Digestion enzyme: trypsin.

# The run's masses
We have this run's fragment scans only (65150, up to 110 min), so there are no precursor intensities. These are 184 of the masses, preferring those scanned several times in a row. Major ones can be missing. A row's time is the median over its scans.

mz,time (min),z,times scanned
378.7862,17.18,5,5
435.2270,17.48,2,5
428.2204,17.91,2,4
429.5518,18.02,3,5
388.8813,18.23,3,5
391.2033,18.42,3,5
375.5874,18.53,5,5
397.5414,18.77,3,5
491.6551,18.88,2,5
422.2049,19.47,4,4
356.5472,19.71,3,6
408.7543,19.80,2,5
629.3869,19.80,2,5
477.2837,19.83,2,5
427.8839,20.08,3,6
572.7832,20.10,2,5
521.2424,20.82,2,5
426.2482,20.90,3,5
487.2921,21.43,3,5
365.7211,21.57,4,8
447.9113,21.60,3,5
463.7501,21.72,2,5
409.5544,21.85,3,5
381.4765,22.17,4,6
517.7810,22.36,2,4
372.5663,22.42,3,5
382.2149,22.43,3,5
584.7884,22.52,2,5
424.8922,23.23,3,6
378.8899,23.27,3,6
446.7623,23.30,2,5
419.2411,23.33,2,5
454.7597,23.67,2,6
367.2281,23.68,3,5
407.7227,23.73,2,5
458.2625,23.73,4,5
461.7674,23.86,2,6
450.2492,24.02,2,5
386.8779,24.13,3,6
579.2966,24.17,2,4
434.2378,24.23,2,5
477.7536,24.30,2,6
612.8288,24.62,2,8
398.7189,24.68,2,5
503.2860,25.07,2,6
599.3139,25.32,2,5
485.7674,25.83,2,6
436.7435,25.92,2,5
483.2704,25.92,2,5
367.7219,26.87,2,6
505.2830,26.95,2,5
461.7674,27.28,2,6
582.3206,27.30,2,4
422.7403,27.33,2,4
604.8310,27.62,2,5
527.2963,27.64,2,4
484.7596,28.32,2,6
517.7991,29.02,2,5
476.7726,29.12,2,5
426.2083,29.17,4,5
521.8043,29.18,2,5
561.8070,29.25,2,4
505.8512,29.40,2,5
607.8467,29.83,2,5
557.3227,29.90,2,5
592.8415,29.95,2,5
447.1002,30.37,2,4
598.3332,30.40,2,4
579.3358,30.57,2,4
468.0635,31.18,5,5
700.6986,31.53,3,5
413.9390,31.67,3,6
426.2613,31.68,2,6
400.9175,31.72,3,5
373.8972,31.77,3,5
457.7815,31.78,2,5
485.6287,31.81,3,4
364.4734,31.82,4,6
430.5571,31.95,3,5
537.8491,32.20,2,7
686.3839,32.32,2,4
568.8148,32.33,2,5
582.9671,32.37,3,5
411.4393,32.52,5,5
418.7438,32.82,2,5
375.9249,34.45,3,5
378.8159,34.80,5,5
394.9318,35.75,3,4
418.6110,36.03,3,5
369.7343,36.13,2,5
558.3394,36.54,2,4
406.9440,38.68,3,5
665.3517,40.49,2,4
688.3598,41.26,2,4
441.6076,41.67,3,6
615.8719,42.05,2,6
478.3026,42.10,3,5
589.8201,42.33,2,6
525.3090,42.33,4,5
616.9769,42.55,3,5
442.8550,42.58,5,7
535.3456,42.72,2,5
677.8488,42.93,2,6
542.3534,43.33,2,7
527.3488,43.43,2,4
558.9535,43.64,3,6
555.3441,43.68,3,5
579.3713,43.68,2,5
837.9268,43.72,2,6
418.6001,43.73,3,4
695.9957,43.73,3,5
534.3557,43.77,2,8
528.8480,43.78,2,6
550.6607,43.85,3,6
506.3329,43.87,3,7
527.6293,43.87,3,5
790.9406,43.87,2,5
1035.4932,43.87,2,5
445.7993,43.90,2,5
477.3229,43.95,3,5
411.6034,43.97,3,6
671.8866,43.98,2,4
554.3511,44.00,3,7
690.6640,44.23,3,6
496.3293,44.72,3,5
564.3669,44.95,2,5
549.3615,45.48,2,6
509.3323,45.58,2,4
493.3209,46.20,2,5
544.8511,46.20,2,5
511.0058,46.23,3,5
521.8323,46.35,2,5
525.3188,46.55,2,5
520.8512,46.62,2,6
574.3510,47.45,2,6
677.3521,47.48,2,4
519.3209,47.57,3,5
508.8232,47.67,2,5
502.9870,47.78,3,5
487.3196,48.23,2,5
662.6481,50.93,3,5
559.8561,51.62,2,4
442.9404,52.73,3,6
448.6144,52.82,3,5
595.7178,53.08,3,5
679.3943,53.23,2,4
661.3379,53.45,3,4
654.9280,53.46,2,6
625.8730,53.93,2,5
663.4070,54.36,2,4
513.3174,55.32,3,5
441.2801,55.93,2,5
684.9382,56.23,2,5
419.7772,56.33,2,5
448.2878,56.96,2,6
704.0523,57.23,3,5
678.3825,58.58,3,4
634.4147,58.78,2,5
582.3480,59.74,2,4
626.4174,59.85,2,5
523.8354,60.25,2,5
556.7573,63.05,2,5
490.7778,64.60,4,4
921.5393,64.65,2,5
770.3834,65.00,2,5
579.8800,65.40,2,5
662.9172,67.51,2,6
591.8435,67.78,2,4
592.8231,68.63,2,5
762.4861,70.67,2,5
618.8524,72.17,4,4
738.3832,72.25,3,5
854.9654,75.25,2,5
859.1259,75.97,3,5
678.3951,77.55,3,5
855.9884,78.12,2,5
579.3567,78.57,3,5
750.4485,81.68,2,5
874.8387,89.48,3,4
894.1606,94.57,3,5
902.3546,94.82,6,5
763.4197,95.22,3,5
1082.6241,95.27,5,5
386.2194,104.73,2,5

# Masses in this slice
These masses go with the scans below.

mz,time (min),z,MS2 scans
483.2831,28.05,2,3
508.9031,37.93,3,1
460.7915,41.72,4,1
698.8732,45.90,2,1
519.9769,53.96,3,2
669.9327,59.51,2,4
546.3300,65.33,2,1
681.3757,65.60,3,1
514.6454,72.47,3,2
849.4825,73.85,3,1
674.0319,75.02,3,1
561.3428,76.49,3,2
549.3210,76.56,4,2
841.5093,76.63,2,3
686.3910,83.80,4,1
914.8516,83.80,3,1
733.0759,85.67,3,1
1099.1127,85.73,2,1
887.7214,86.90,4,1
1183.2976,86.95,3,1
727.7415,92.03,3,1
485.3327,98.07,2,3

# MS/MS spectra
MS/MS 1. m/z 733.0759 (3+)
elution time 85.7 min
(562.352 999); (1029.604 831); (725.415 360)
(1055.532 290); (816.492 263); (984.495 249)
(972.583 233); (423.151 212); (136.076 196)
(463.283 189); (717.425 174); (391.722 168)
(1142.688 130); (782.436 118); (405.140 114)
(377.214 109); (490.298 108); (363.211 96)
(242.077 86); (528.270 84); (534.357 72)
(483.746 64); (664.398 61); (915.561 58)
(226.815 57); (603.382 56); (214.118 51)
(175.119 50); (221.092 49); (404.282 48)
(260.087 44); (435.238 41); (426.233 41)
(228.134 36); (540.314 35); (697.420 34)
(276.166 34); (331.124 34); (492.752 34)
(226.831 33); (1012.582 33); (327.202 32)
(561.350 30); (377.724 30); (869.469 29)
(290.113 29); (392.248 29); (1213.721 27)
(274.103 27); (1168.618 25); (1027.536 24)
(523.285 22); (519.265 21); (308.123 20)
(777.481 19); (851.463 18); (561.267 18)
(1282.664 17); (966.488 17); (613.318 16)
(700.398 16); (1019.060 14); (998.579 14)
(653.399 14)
Putative peptide: [TMTpro]-SAVYGSDAIGGVVNIITTR
Confidence: almost certain
Fragment ions: 136.076 is immonium Y | 175.119 is y1 | 214.118 is VN internal | 221.092 is YG internal | 228.134 is NI internal | 242.077 is GSD-H2O internal | 260.087 is GSD internal | 274.103 is SDA internal | 276.166 is y2 | 290.113 is YGS-H2O internal | 308.123 is YGS internal | 327.202 is VNI internal | 331.124 is GSDA internal | 377.214 is y3 | 392.248 is b1 | 423.151 is YGSD internal | 463.283 is b2 | 490.298 is y4 | 534.357 is a3 | 562.352 is b3 | 603.382 is y5 | 697.420 is a4 | 700.398 is y6-NH3 | 717.425 is y6 | 725.415 is b4 | 782.436 is b5 | 816.492 is y7 | 851.463 is b6-H2O | 869.469 is b6 | 915.561 is y8 | 966.488 is b7-H2O | 972.583 is y9 | 984.495 is b7 | 1012.582 is y10-NH3 | 1027.536 is a8 | 1029.604 is y10 | 1055.532 is b8 | 1142.688 is y11 | 1168.618 is b9 | 1213.721 is y12 | 1282.664 is b11

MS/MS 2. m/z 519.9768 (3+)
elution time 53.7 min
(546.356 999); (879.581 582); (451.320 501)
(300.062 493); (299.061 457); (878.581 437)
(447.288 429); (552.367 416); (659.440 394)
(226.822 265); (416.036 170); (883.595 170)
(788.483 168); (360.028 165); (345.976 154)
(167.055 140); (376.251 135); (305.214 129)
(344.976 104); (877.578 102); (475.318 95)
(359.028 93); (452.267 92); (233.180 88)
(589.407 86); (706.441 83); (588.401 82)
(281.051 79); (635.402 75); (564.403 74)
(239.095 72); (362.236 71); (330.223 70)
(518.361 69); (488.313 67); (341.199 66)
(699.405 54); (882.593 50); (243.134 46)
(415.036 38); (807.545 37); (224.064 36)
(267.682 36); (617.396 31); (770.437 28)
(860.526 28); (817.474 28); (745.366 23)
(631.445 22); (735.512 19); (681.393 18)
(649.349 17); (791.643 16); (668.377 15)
Putative peptide: [TMTpro]-AAVIEAM[Oxidation]TK[TMTpro]
Confidence: almost certain
Fragment ions: 243.134 is IE internal | 267.682 is y2-H2O^2+ | 305.214 is whole tag | 341.199 is y3-H2O^2+ | 376.251 is b1 | 447.288 is b2 | 451.320 is y1 | 518.361 is a3 | 546.356 is b3 | 552.367 is y2 | 631.445 is a4 | 635.402 is y3-CH4SO | 659.440 is b4 | 681.393 is y3-H2O | 699.405 is y3 | 706.441 is y4-CH4SO | 770.437 is y4 | 788.483 is b5

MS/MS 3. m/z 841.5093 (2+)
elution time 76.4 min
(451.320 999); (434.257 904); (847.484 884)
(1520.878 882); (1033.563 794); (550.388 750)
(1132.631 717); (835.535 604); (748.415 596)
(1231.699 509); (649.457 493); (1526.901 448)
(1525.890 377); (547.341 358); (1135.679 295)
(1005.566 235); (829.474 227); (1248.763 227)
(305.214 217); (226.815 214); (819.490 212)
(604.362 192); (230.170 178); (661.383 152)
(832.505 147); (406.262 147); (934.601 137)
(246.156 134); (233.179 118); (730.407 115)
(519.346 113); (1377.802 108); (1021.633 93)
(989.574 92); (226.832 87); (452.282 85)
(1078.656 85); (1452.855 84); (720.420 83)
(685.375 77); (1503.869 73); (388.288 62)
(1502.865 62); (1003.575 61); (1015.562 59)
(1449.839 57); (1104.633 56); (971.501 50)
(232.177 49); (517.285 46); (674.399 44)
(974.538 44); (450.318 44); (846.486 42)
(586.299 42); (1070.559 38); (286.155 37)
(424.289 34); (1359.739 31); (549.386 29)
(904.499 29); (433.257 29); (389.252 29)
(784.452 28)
Putative peptide: [TMTpro]-EIGGSVWVVK[TMTpro]
Confidence: almost certain
Fragment ions: 286.155 is VW internal | 305.214 is whole tag | 406.262 is a1 | 434.257 is b1 | 451.320 is y1 | 519.346 is a2 | 547.341 is b2 | 550.388 is y2 | 604.362 is b3 | 649.457 is y3 | 661.383 is b4 | 720.420 is a5 | 730.407 is b5-H2O | 748.415 is b5 | 819.490 is a6 | 829.474 is b6-H2O | 832.505 is parent-H2O^2+ | 835.535 is y4 | 847.484 is b6 | 934.601 is y5 | 1005.566 is a7 | 1015.562 is b7-H2O | 1021.633 is y6 | 1033.563 is b7 | 1078.656 is y7 | 1104.633 is a8 | 1132.631 is b8 | 1135.679 is y8 | 1231.699 is b9 | 1248.763 is y9

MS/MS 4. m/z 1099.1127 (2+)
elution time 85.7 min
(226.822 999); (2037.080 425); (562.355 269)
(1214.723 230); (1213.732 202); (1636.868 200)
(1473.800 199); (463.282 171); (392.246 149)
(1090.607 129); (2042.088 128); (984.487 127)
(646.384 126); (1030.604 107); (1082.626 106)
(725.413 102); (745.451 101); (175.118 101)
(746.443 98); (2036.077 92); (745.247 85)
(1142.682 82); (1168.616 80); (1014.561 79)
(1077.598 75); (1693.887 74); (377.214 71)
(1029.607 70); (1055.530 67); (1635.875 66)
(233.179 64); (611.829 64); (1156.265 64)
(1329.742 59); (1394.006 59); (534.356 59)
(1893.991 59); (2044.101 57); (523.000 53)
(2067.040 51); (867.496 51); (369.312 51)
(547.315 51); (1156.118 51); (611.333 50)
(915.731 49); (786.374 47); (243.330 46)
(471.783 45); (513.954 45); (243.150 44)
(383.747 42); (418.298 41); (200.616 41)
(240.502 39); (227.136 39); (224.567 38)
Same neutral mass as scan 1, at another charge and at about the same time. Shared peaks include scan 1's b7, b8, b9, y1, y3, y10, y11 and y12.
Putative peptide: [TMTpro]-SAVYGSDAIGGVVNIITTR
Confidence: almost certain
Fragment ions: 175.118 is y1 | 377.214 is y3 | 392.246 is b1 | 463.282 is b2 | 534.356 is a3 | 562.355 is b3 | 725.413 is b4 | 984.487 is b7 | 1029.607 is y10 | 1055.530 is b8 | 1090.607 is parent-NH3^2+ | 1142.682 is y11 | 1168.616 is b9 | 1213.732 is y12 | 1635.875 is y16

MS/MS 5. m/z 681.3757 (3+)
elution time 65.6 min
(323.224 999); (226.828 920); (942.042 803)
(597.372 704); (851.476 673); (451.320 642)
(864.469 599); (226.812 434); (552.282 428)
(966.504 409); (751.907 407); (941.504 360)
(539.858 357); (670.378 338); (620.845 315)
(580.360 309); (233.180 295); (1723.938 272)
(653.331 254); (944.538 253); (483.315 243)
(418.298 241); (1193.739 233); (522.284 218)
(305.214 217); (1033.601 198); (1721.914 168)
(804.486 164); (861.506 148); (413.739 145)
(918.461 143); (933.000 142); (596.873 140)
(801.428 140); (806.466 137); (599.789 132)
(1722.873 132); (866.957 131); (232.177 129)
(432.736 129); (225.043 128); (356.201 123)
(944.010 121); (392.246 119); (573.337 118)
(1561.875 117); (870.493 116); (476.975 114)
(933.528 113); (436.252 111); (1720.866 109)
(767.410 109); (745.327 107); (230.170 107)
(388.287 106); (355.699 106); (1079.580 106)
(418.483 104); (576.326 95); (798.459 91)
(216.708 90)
Putative peptide: not identified

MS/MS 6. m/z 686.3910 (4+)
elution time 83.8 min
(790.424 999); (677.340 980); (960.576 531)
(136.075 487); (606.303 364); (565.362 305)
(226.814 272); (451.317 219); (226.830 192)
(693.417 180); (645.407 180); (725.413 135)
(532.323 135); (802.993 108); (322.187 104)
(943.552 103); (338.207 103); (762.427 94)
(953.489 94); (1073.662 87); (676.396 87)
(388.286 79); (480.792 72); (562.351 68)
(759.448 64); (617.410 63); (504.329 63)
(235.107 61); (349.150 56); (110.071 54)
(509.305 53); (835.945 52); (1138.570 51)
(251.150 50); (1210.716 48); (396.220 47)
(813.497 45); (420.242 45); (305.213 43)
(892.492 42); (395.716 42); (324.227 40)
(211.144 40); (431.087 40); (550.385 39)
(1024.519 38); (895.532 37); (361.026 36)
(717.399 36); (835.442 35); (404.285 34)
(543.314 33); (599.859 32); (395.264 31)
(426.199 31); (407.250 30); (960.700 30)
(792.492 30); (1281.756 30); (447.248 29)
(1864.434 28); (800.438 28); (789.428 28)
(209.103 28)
Putative peptide: [TMTpro]-DADAIYANPLLAHLPAVQNK[TMTpro]
Confidence: almost certain
Fragment ions: 110.071 is immonium H | 136.075 is immonium Y | 209.103 is AH internal | 211.144 is PL internal | 235.107 is YA internal | 251.150 is HL internal | 305.213 is whole tag | 322.187 is LAH internal | 324.227 is PLL internal | 349.150 is YAN internal | 395.264 is PLLA internal | 396.220 is ANPL internal | 420.242 is b1 | 451.317 is y1 | 480.792 is y6^2+ | 532.323 is PLLAH internal | 565.362 is y2 | 606.303 is b3 | 645.407 is PLLAHL internal | 676.396 is y3-NH3 | 677.340 is b4 | 693.417 is y3 | 762.427 is a5 | 790.424 is b5 | 792.492 is y4 | 802.993 is y12^2+ | 835.442 is b13^2+ | 835.945 is b13^2+ M+1 | 895.532 is y14^2+ | 943.552 is y6-NH3 | 953.489 is b6 | 960.576 is y6 | 1024.519 is b7 | 1073.662 is y7 | 1138.570 is b8 | 1210.716 is y8 | 1281.756 is y9

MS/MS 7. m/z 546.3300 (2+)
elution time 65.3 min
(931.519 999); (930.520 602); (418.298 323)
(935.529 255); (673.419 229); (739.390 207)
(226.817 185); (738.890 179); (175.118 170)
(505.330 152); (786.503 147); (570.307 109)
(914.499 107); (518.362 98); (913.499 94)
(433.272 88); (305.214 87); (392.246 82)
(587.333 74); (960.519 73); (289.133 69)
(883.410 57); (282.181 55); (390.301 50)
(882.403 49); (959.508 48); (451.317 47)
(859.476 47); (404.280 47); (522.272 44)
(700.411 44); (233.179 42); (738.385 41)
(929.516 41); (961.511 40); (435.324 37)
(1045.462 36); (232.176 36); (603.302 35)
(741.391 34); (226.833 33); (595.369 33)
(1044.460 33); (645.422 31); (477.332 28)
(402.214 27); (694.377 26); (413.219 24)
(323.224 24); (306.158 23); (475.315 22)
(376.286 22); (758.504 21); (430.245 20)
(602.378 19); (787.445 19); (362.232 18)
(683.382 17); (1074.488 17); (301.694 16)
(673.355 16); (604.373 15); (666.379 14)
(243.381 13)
Putative peptide: [TMTpro]-SLPALMR
Confidence: highly likely
Fragment ions: 175.118 is y1 | 282.181 is LPA internal | 289.133 is y2-NH3 | 305.214 is whole tag | 306.158 is y2 | 392.246 is b1 | 402.214 is y3-NH3 | 413.219 is PALM internal | 477.332 is a2 | 505.330 is b2 | 570.307 is y5-NH3 | 587.333 is y5 | 602.378 is b3 | 645.422 is a4 | 673.419 is b4 | 700.411 is y6 | 758.504 is a5 | 786.503 is b5

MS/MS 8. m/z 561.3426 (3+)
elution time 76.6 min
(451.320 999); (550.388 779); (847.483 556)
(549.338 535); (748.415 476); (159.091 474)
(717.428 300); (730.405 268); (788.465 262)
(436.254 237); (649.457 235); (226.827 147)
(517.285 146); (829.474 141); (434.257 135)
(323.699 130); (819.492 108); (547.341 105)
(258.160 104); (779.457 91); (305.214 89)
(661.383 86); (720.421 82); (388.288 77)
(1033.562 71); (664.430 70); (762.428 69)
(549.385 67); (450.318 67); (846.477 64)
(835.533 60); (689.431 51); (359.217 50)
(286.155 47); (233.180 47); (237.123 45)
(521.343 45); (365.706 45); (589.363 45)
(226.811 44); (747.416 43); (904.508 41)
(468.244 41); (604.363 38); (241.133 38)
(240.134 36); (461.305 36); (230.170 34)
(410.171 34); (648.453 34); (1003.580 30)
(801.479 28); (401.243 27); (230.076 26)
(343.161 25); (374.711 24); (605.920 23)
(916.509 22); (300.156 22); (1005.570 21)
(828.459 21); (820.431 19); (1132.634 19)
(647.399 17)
The same neutral mass as scan 3, in a different charge state and at about the same time. Shared peaks include that scan's b5, b6, b7, b8, y1, y2, y3 and y4.
Putative peptide: [TMTpro]-EIGGSVWVVK[TMTpro]
Confidence: almost certain
Fragment ions: 159.091 is immonium W | 258.160 is VW-CO internal | 286.155 is VW internal | 305.214 is whole tag | 434.257 is b1 | 451.320 is y1 | 547.341 is b2 | 550.388 is y2 | 604.363 is b3 | 649.457 is y3 | 661.383 is b4 | 720.421 is a5 | 730.405 is b5-H2O | 748.415 is b5 | 819.492 is a6 | 829.474 is b6-H2O | 835.533 is y4 | 847.483 is b6 | 1005.570 is a7 | 1033.562 is b7 | 1132.634 is b8

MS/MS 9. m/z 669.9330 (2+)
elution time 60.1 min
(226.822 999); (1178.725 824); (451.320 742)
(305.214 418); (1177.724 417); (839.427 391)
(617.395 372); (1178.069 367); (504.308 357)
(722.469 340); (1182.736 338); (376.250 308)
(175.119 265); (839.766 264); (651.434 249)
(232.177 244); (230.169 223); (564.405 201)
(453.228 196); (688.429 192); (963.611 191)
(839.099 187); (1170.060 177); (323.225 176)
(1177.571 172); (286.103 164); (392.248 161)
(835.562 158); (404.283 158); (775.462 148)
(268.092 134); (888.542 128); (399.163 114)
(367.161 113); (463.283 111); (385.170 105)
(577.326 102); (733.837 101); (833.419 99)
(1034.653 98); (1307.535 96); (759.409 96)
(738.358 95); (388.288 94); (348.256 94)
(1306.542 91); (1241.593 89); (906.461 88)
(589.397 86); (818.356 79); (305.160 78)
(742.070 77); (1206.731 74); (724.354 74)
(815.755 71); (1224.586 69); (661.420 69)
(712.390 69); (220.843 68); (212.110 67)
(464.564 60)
Putative peptide: [TMTpro]-AQLASLK[TMTpro]
Confidence: almost certain
Fragment ions: 305.214 is whole tag | 348.256 is a1 | 376.250 is b1 | 451.320 is y1 | 504.308 is b2 | 564.405 is y2 | 589.397 is a3 | 617.395 is b3 | 651.434 is y3 | 661.420 is parent-NH3^2+ | 688.429 is b4 | 722.469 is y4 | 775.462 is b5 | 835.562 is y5 | 888.542 is b6 | 963.611 is y6

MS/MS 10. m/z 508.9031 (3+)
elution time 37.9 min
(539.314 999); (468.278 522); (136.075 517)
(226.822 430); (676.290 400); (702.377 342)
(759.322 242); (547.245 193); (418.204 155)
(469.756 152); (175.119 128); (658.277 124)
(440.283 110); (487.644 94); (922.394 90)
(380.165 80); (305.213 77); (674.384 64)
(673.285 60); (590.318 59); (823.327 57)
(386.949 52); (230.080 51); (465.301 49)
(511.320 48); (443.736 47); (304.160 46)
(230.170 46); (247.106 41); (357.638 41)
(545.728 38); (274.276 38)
Putative peptide: [TMTpro]-YAYM[Oxidation]EENER
Confidence: almost certain
Fragment ions: 136.075 is immonium Y | 175.119 is y1 | 304.160 is y2 | 305.213 is whole tag | 418.204 is y3 | 440.283 is a1 | 468.278 is b1 | 511.320 is a2 | 539.314 is b2 | 547.245 is y4 | 658.277 is y5-H2O | 674.384 is a3 | 676.290 is y5 | 702.377 is b3 | 759.322 is y6-CH4SO | 823.327 is y6 | 922.394 is y7-CH4SO

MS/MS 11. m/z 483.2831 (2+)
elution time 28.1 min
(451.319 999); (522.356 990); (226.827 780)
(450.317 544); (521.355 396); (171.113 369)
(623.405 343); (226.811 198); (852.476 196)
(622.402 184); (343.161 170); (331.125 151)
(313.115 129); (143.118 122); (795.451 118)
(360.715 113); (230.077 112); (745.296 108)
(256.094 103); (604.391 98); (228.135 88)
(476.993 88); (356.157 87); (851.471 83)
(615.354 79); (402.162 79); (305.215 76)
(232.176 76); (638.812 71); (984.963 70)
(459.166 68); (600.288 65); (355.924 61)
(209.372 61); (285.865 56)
Putative peptide: LGGDTAK[TMTpro]
Confidence: almost certain
Fragment ions: 143.118 is a2 | 171.113 is b2 | 228.135 is b3 | 230.077 is GGD internal | 305.215 is whole tag | 331.125 is GGDT internal | 343.161 is b4 | 360.715 is y4-H2O^2+ | 451.319 is y1 | 522.356 is y2 | 623.405 is y3 | 795.451 is y5 | 852.476 is y6

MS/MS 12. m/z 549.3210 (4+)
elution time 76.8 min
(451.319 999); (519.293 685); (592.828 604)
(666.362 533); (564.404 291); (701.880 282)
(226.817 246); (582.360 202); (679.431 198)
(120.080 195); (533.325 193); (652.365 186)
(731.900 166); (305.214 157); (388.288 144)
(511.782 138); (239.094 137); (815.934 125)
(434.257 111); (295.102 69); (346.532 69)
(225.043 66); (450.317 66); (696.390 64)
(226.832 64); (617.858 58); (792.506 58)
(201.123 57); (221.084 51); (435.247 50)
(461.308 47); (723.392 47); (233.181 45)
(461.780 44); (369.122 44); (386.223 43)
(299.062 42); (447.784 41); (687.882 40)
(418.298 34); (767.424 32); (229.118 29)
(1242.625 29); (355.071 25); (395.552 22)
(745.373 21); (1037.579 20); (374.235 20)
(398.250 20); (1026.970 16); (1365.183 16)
Putative peptide: [TMTpro]-RPQHVDFFALDLK[TMTpro]
Confidence: almost certain
Fragment ions: 120.080 is immonium F | 201.123 is LD-CO internal | 229.118 is LD internal | 305.214 is whole tag | 346.532 is b6^3+ | 395.552 is b7^3+ | 451.319 is y1 | 461.780 is b5^2+ | 519.293 is b6^2+ | 564.404 is y2 | 592.828 is b7^2+ | 666.362 is b8^2+ | 679.431 is y3 | 701.880 is b9^2+ | 815.934 is b11^2+ | 1037.579 is b6

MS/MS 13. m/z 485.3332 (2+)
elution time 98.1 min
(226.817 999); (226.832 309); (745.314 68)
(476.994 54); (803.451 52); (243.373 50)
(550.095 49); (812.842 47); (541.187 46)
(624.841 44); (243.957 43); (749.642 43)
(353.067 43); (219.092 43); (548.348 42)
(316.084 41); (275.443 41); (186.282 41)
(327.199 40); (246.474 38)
Putative peptide: unidentified

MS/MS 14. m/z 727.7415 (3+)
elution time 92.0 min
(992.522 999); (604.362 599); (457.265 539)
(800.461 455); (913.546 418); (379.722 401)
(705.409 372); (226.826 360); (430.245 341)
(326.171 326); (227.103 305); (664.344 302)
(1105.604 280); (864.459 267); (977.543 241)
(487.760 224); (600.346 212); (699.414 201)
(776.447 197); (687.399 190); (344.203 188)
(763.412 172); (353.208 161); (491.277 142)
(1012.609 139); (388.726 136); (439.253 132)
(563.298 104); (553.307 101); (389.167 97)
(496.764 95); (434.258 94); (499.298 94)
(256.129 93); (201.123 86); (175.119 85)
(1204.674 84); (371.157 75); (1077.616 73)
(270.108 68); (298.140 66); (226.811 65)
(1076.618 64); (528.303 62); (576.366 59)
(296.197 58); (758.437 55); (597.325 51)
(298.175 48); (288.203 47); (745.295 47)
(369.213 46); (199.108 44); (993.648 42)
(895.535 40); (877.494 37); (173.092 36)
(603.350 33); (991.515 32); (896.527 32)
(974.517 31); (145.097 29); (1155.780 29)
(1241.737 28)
Putative peptide: [TMTpro]-EGITATDLVLTVTQM[Oxidation]LR
Confidence: almost certain
Fragment ions: 145.097 is TA-CO internal | 173.092 is TA internal | 175.119 is y1 | 201.123 is TV internal | 288.203 is y2 | 389.167 is TATD internal | 434.258 is b1 | 491.277 is b2 | 499.298 is y4-CH4SO | 563.298 is y4 | 576.366 is a3 | 600.346 is y5-CH4SO | 604.362 is b3 | 664.344 is y5 | 687.399 is b4-H2O | 699.414 is y6-CH4SO | 705.409 is b4 | 758.437 is b5-H2O | 763.412 is y6 | 776.447 is b5 | 800.461 is y7-CH4SO | 864.459 is y7 | 877.494 is b6 | 913.546 is y8-CH4SO | 974.517 is b7-H2O | 977.543 is y8 | 992.522 is b7 | 1012.609 is y9-CH4SO | 1076.618 is y9 | 1077.616 is a8 | 1105.604 is b8 | 1204.674 is b9

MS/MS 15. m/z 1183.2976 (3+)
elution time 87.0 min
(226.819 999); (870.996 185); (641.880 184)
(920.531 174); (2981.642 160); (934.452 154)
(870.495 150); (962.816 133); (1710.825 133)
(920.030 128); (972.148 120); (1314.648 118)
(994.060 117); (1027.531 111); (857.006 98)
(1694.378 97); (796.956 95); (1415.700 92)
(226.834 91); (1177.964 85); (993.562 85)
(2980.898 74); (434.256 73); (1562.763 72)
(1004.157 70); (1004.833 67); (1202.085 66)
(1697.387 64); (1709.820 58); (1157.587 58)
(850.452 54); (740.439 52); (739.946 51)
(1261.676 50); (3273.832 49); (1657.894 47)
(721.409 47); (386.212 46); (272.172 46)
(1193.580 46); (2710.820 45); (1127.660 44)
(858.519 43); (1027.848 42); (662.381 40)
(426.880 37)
Putative peptide: [TMTpro]-ETSVEK[TMTpro]PVNFVFFTSAEGGPSLMVNPR
Confidence: almost certain
Fragment ions: 272.172 is y2 | 386.212 is y3 | 434.256 is b1 | 641.880 is b6^2+ | 721.409 is b4 | 739.946 is b8^2+ | 796.956 is b9^2+ | 850.452 is b5 | 870.495 is b10^2+ | 870.996 is b10^2+ M+1 | 920.030 is b11^2+ | 920.531 is b11^2+ M+1 | 993.562 is b12^2+ | 994.060 is b12^2+ M+1 | 1027.531 is y10 | 1314.648 is y13 | 1415.700 is y14 | 1562.763 is y15 | 1709.820 is y16

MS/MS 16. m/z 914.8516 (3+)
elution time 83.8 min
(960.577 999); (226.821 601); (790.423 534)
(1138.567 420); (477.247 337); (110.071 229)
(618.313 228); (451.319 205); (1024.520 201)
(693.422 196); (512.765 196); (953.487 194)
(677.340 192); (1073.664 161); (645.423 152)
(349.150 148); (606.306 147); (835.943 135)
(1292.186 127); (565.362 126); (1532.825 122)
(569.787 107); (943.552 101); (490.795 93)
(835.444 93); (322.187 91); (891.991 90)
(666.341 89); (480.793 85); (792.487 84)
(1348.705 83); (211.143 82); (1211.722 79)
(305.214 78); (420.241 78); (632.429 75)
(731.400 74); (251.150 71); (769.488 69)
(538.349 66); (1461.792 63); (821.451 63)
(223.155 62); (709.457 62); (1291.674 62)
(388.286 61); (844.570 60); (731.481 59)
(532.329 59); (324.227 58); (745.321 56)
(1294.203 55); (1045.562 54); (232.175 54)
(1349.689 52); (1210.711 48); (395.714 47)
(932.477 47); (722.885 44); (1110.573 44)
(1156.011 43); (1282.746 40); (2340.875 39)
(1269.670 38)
Same neutral mass as scan 6, in a different charge state and at about the same time. Recurring here: scan 6's y1, y2, y3, y4, y6, y6^2+, y7 and y8.
Putative peptide: [TMTpro]-DADAIYANPLLAHLPAVQNK[TMTpro]
Confidence: almost certain
Fragment ions: 110.071 is immonium H | 211.143 is PL internal | 223.155 is HL-CO internal | 251.150 is HL internal | 305.214 is whole tag | 322.187 is LAH internal | 324.227 is PLL internal | 349.150 is YAN internal | 420.241 is b1 | 451.319 is y1 | 480.793 is y6^2+ | 565.362 is y2 | 606.306 is b3 | 677.340 is b4 | 693.422 is y3 | 790.423 is b5 | 792.487 is y4 | 835.444 is b13^2+ | 835.943 is b13^2+ M+1 | 891.991 is b14^2+ | 943.552 is y6-NH3 | 953.487 is b6 | 960.577 is y6 | 1024.520 is b7 | 1073.664 is y7 | 1110.573 is a8 | 1138.567 is b8 | 1210.711 is y8 | 1348.705 is b10 | 1461.792 is b11 | 1532.825 is b12

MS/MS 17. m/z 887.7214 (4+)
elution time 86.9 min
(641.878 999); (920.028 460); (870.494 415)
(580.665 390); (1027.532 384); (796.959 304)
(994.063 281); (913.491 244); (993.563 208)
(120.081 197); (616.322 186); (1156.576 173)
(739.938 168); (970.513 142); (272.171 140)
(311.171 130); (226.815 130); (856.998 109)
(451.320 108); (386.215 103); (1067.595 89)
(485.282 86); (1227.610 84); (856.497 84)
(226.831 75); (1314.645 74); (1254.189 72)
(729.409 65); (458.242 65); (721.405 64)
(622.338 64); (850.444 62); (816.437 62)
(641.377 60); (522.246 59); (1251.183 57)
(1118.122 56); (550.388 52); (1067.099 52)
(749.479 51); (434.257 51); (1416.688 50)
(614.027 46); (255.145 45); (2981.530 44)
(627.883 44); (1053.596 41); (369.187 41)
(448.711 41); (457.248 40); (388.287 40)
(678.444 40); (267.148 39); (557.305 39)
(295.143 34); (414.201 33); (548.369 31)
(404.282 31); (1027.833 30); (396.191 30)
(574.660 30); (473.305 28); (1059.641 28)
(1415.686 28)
Same neutral mass as scan 15, at another charge and at about the same time. The peaks in common include that scan's b10^2+, b11^2+, b12^2+, y2, y3, y10, y13 and y14.
Putative peptide: [TMTpro]-ETSVEK[TMTpro]PVNFVFFTSAEGGPSLMVNPR
Confidence: almost certain
Fragment ions: 120.081 is immonium F | 255.145 is y2-NH3 | 267.148 is FF-CO internal | 272.171 is y2 | 295.143 is FF internal | 311.171 is PVN internal | 369.187 is y3-NH3 | 386.215 is y3 | 396.191 is FFT internal | 434.257 is b1 | 457.248 is y8^2+ | 458.242 is PVNF internal | 485.282 is y4 | 557.305 is PVNFV internal | 616.322 is y5 | 622.338 is b3 | 641.878 is b6^2+ | 721.405 is b4 | 729.409 is y6 | 739.938 is b8^2+ | 796.959 is b9^2+ | 816.437 is y7 | 850.444 is b5 | 870.494 is b10^2+ | 913.491 is y8 | 920.028 is b11^2+ | 970.513 is y9 | 993.563 is b12^2+ | 994.063 is b12^2+ M+1 | 1027.532 is y10 | 1067.099 is b13^2+ | 1067.595 is b13^2+ M+1 | 1156.576 is y11 | 1227.610 is y12 | 1314.645 is y13 | 1415.686 is y14

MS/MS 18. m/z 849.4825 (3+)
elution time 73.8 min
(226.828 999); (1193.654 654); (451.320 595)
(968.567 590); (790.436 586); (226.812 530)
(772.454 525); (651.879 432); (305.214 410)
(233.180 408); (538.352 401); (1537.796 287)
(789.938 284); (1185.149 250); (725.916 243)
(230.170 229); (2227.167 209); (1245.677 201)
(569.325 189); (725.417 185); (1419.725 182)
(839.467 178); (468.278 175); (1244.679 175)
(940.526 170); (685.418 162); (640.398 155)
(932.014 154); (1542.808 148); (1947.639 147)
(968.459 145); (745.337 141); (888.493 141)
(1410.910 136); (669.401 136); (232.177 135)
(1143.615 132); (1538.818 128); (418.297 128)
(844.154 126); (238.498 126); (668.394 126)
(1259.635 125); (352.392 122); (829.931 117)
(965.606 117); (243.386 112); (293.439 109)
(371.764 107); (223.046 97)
Putative peptide: [TMTpro]-YTVSK[TMTpro]DFEPVSFSK[TMTpro]
Confidence: almost certain
Fragment ions: 305.214 is whole tag | 451.320 is y1 | 468.278 is b1 | 538.352 is y2 | 569.325 is b2 | 640.398 is a3 | 651.879 is b6^2+ | 668.394 is b3 | 685.418 is y3 | 725.417 is b7^2+ | 725.916 is b7^2+ M+1 | 772.454 is y4 | 789.938 is b8^2+ | 968.567 is y6 | 1244.679 is y8 | 1245.677 is y8 M+1

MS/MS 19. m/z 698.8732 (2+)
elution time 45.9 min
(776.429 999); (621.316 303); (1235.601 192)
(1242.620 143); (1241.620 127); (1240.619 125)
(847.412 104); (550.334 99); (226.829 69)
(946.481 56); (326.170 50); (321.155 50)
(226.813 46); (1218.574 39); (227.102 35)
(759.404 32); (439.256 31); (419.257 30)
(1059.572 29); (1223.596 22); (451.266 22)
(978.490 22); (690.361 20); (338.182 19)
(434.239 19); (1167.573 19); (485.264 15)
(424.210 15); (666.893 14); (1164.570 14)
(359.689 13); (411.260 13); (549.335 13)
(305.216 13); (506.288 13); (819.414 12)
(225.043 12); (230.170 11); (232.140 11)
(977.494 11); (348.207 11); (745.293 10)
Putative peptide: [TMTpro]-NSDPEVIYR
Confidence: almost certain
Fragment ions: 227.102 is PE internal | 305.216 is whole tag | 321.155 is y2-NH3 | 326.170 is PEV internal | 338.182 is y2 | 419.257 is b1 | 434.239 is y3-NH3 | 439.256 is PEVI internal | 451.266 is y3 | 506.288 is b2 | 550.334 is y4 | 621.316 is b3 | 690.361 is parent-NH3^2+ | 759.404 is y6-NH3 | 776.429 is y6 | 819.414 is a5 | 847.412 is b5 | 946.481 is b6 | 978.490 is y8 | 1059.572 is b7

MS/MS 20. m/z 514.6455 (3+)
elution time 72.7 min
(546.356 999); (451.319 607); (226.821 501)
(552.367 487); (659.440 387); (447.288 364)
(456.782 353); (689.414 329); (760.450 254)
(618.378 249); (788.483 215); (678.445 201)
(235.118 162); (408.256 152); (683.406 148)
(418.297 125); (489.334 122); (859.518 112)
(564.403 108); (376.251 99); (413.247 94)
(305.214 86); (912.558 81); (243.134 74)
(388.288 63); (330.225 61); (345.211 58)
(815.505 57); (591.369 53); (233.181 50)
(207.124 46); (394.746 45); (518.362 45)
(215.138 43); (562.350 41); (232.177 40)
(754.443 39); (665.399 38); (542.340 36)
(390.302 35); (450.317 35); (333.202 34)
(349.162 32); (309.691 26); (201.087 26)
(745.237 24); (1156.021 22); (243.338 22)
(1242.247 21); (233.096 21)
Compared with scan 2, this peptide measures about 15.99 Da lighter. Shared peaks include scan 2's b1, b2, b3, b4, b5, y1 and y2. Shifted by that mass: that scan's y3 to 683.406, y4 to 754.443.
Putative peptide: [TMTpro]-AAVIEAMTK[TMTpro]
Confidence: almost certain
Fragment ions: 201.087 is EA internal | 215.138 is IE-CO internal | 233.096 is MT internal | 243.134 is IE internal | 305.214 is whole tag | 333.202 is y3-H2O^2+ | 376.251 is b1 | 447.288 is b2 | 451.319 is y1 | 518.362 is a3 | 546.356 is b3 | 552.367 is y2 | 659.440 is b4 | 665.399 is y3-H2O | 683.406 is y3 | 754.443 is y4 | 788.483 is b5 | 859.518 is b6

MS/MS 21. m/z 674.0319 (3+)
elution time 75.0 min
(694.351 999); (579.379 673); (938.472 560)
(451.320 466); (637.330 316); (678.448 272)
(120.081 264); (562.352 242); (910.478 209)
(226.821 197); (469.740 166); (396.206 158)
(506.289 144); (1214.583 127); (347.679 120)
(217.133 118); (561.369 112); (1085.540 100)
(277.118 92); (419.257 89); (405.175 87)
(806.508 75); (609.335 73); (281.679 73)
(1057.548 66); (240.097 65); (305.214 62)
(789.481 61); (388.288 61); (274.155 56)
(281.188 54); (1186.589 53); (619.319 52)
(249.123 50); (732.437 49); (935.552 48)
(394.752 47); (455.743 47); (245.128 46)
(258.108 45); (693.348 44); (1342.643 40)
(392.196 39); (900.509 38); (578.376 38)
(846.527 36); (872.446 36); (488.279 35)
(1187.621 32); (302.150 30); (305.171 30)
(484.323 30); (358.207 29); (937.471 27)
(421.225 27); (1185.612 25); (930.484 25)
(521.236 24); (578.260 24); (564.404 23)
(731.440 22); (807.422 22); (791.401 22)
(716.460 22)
Putative peptide: [TMTpro]-NSMGPFFEQVQK[TMTpro]
Confidence: almost certain
Fragment ions: 120.081 is immonium F | 217.133 is PF-CO internal | 240.097 is EQ-H2O internal | 245.128 is PF internal | 249.123 is FE-CO internal | 258.108 is EQ internal | 277.118 is FE internal | 281.679 is y2-NH3^2+ | 302.150 is GPF internal | 305.214 is whole tag | 392.196 is PFF internal | 405.175 is FEQ internal | 419.257 is b1 | 451.320 is y1 | 488.279 is b2-H2O | 506.289 is b2 | 521.236 is PFFE internal | 561.369 is y2-H2O | 562.352 is y2-NH3 | 579.379 is y2 | 609.335 is a3 | 619.319 is b3-H2O | 637.330 is b3 | 678.448 is y3 | 694.351 is b4 | 789.481 is y4-NH3 | 791.401 is b5 | 806.508 is y4 | 910.478 is a6 | 935.552 is y5 | 938.472 is b6 | 1057.548 is a7 | 1085.540 is b7 | 1186.589 is a8 | 1214.583 is b8 | 1342.643 is b9

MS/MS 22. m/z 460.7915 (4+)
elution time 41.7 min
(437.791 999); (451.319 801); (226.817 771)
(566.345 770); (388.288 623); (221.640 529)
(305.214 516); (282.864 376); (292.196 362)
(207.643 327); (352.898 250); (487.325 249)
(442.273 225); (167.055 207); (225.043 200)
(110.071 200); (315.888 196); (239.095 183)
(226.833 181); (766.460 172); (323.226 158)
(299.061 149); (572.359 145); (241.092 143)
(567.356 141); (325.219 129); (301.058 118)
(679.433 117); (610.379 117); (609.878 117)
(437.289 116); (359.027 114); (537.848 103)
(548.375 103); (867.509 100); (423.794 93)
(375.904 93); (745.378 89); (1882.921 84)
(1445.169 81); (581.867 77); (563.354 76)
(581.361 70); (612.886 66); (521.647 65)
Putative peptide: [TMTpro]-HK[TMTpro]VTSIDK[TMTpro]
Confidence: almost certain
Fragment ions: 110.071 is immonium H | 221.640 is b1^2+ | 292.196 is b2^3+ | 305.214 is whole tag | 325.219 is b3^3+ | 437.791 is b2^2+ | 442.273 is b1 | 451.319 is y1 | 487.325 is b3^2+ | 537.848 is b4^2+ | 566.345 is y2 | 572.359 is b5-H2O^2+ | 581.361 is b5^2+ | 581.867 is b5^2+ M+1 | 679.433 is y3 | 766.460 is y4 | 867.509 is y5

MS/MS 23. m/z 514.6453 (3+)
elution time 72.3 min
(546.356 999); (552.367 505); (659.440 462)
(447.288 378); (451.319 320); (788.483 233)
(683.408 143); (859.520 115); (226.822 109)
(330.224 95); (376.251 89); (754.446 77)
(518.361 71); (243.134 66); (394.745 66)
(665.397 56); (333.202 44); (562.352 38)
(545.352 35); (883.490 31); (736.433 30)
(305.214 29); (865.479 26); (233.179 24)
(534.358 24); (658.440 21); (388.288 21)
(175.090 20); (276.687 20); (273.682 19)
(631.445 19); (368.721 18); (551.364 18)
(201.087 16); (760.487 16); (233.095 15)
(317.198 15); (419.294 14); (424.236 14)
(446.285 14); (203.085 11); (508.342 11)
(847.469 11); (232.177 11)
Same precursor as scan 20 and at about the same time. Shared peaks include scan 20's b3, b4, b5, b6, y1, y2, y3 and y4.
Putative peptide: [TMTpro]-AAVIEAMTK[TMTpro]
Confidence: almost certain
Fragment ions: 175.090 is AM-CO internal | 201.087 is EA internal | 203.085 is AM internal | 233.095 is MT internal | 243.134 is IE internal | 276.687 is y2^2+ | 305.214 is whole tag | 333.202 is y3-H2O^2+ | 368.721 is y4-H2O^2+ | 376.251 is b1 | 419.294 is a2 | 447.288 is b2 | 451.319 is y1 | 518.361 is a3 | 534.358 is y2-H2O | 546.356 is b3 | 552.367 is y2 | 631.445 is a4 | 659.440 is b4 | 665.397 is y3-H2O | 683.408 is y3 | 736.433 is y4-H2O | 754.446 is y4 | 760.487 is a5 | 788.483 is b5 | 859.520 is b6 | 865.479 is y5-H2O | 883.490 is y5

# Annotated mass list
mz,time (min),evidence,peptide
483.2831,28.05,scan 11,LGGDTAK[TMTpro]
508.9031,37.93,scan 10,[TMTpro]-YAYM[Oxidation]EENER
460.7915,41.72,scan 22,[TMTpro]-HK[TMTpro]VTSIDK[TMTpro]
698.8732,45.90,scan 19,[TMTpro]-NSDPEVIYR
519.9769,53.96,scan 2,[TMTpro]-AAVIEAM[Oxidation]TK[TMTpro]
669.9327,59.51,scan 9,[TMTpro]-AQLASLK[TMTpro]
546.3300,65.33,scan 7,[TMTpro]-SLPALMR
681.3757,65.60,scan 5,no label
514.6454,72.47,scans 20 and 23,[TMTpro]-AAVIEAMTK[TMTpro]
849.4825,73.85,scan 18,[TMTpro]-YTVSK[TMTpro]DFEPVSFSK[TMTpro]
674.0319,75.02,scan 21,[TMTpro]-NSMGPFFEQVQK[TMTpro]
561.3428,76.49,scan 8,[TMTpro]-EIGGSVWVVK[TMTpro]
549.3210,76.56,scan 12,[TMTpro]-RPQHVDFFALDLK[TMTpro]
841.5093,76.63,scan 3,[TMTpro]-EIGGSVWVVK[TMTpro]
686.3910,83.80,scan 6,[TMTpro]-DADAIYANPLLAHLPAVQNK[TMTpro]
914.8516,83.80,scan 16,[TMTpro]-DADAIYANPLLAHLPAVQNK[TMTpro]
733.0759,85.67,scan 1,[TMTpro]-SAVYGSDAIGGVVNIITTR
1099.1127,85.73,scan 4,[TMTpro]-SAVYGSDAIGGVVNIITTR
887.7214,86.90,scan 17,[TMTpro]-ETSVEK[TMTpro]PVNFVFFTSAEGGPSLMVNPR
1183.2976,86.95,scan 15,[TMTpro]-ETSVEK[TMTpro]PVNFVFFTSAEGGPSLMVNPR
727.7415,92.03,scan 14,[TMTpro]-EGITATDLVLTVTQM[Oxidation]LR
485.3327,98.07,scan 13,no label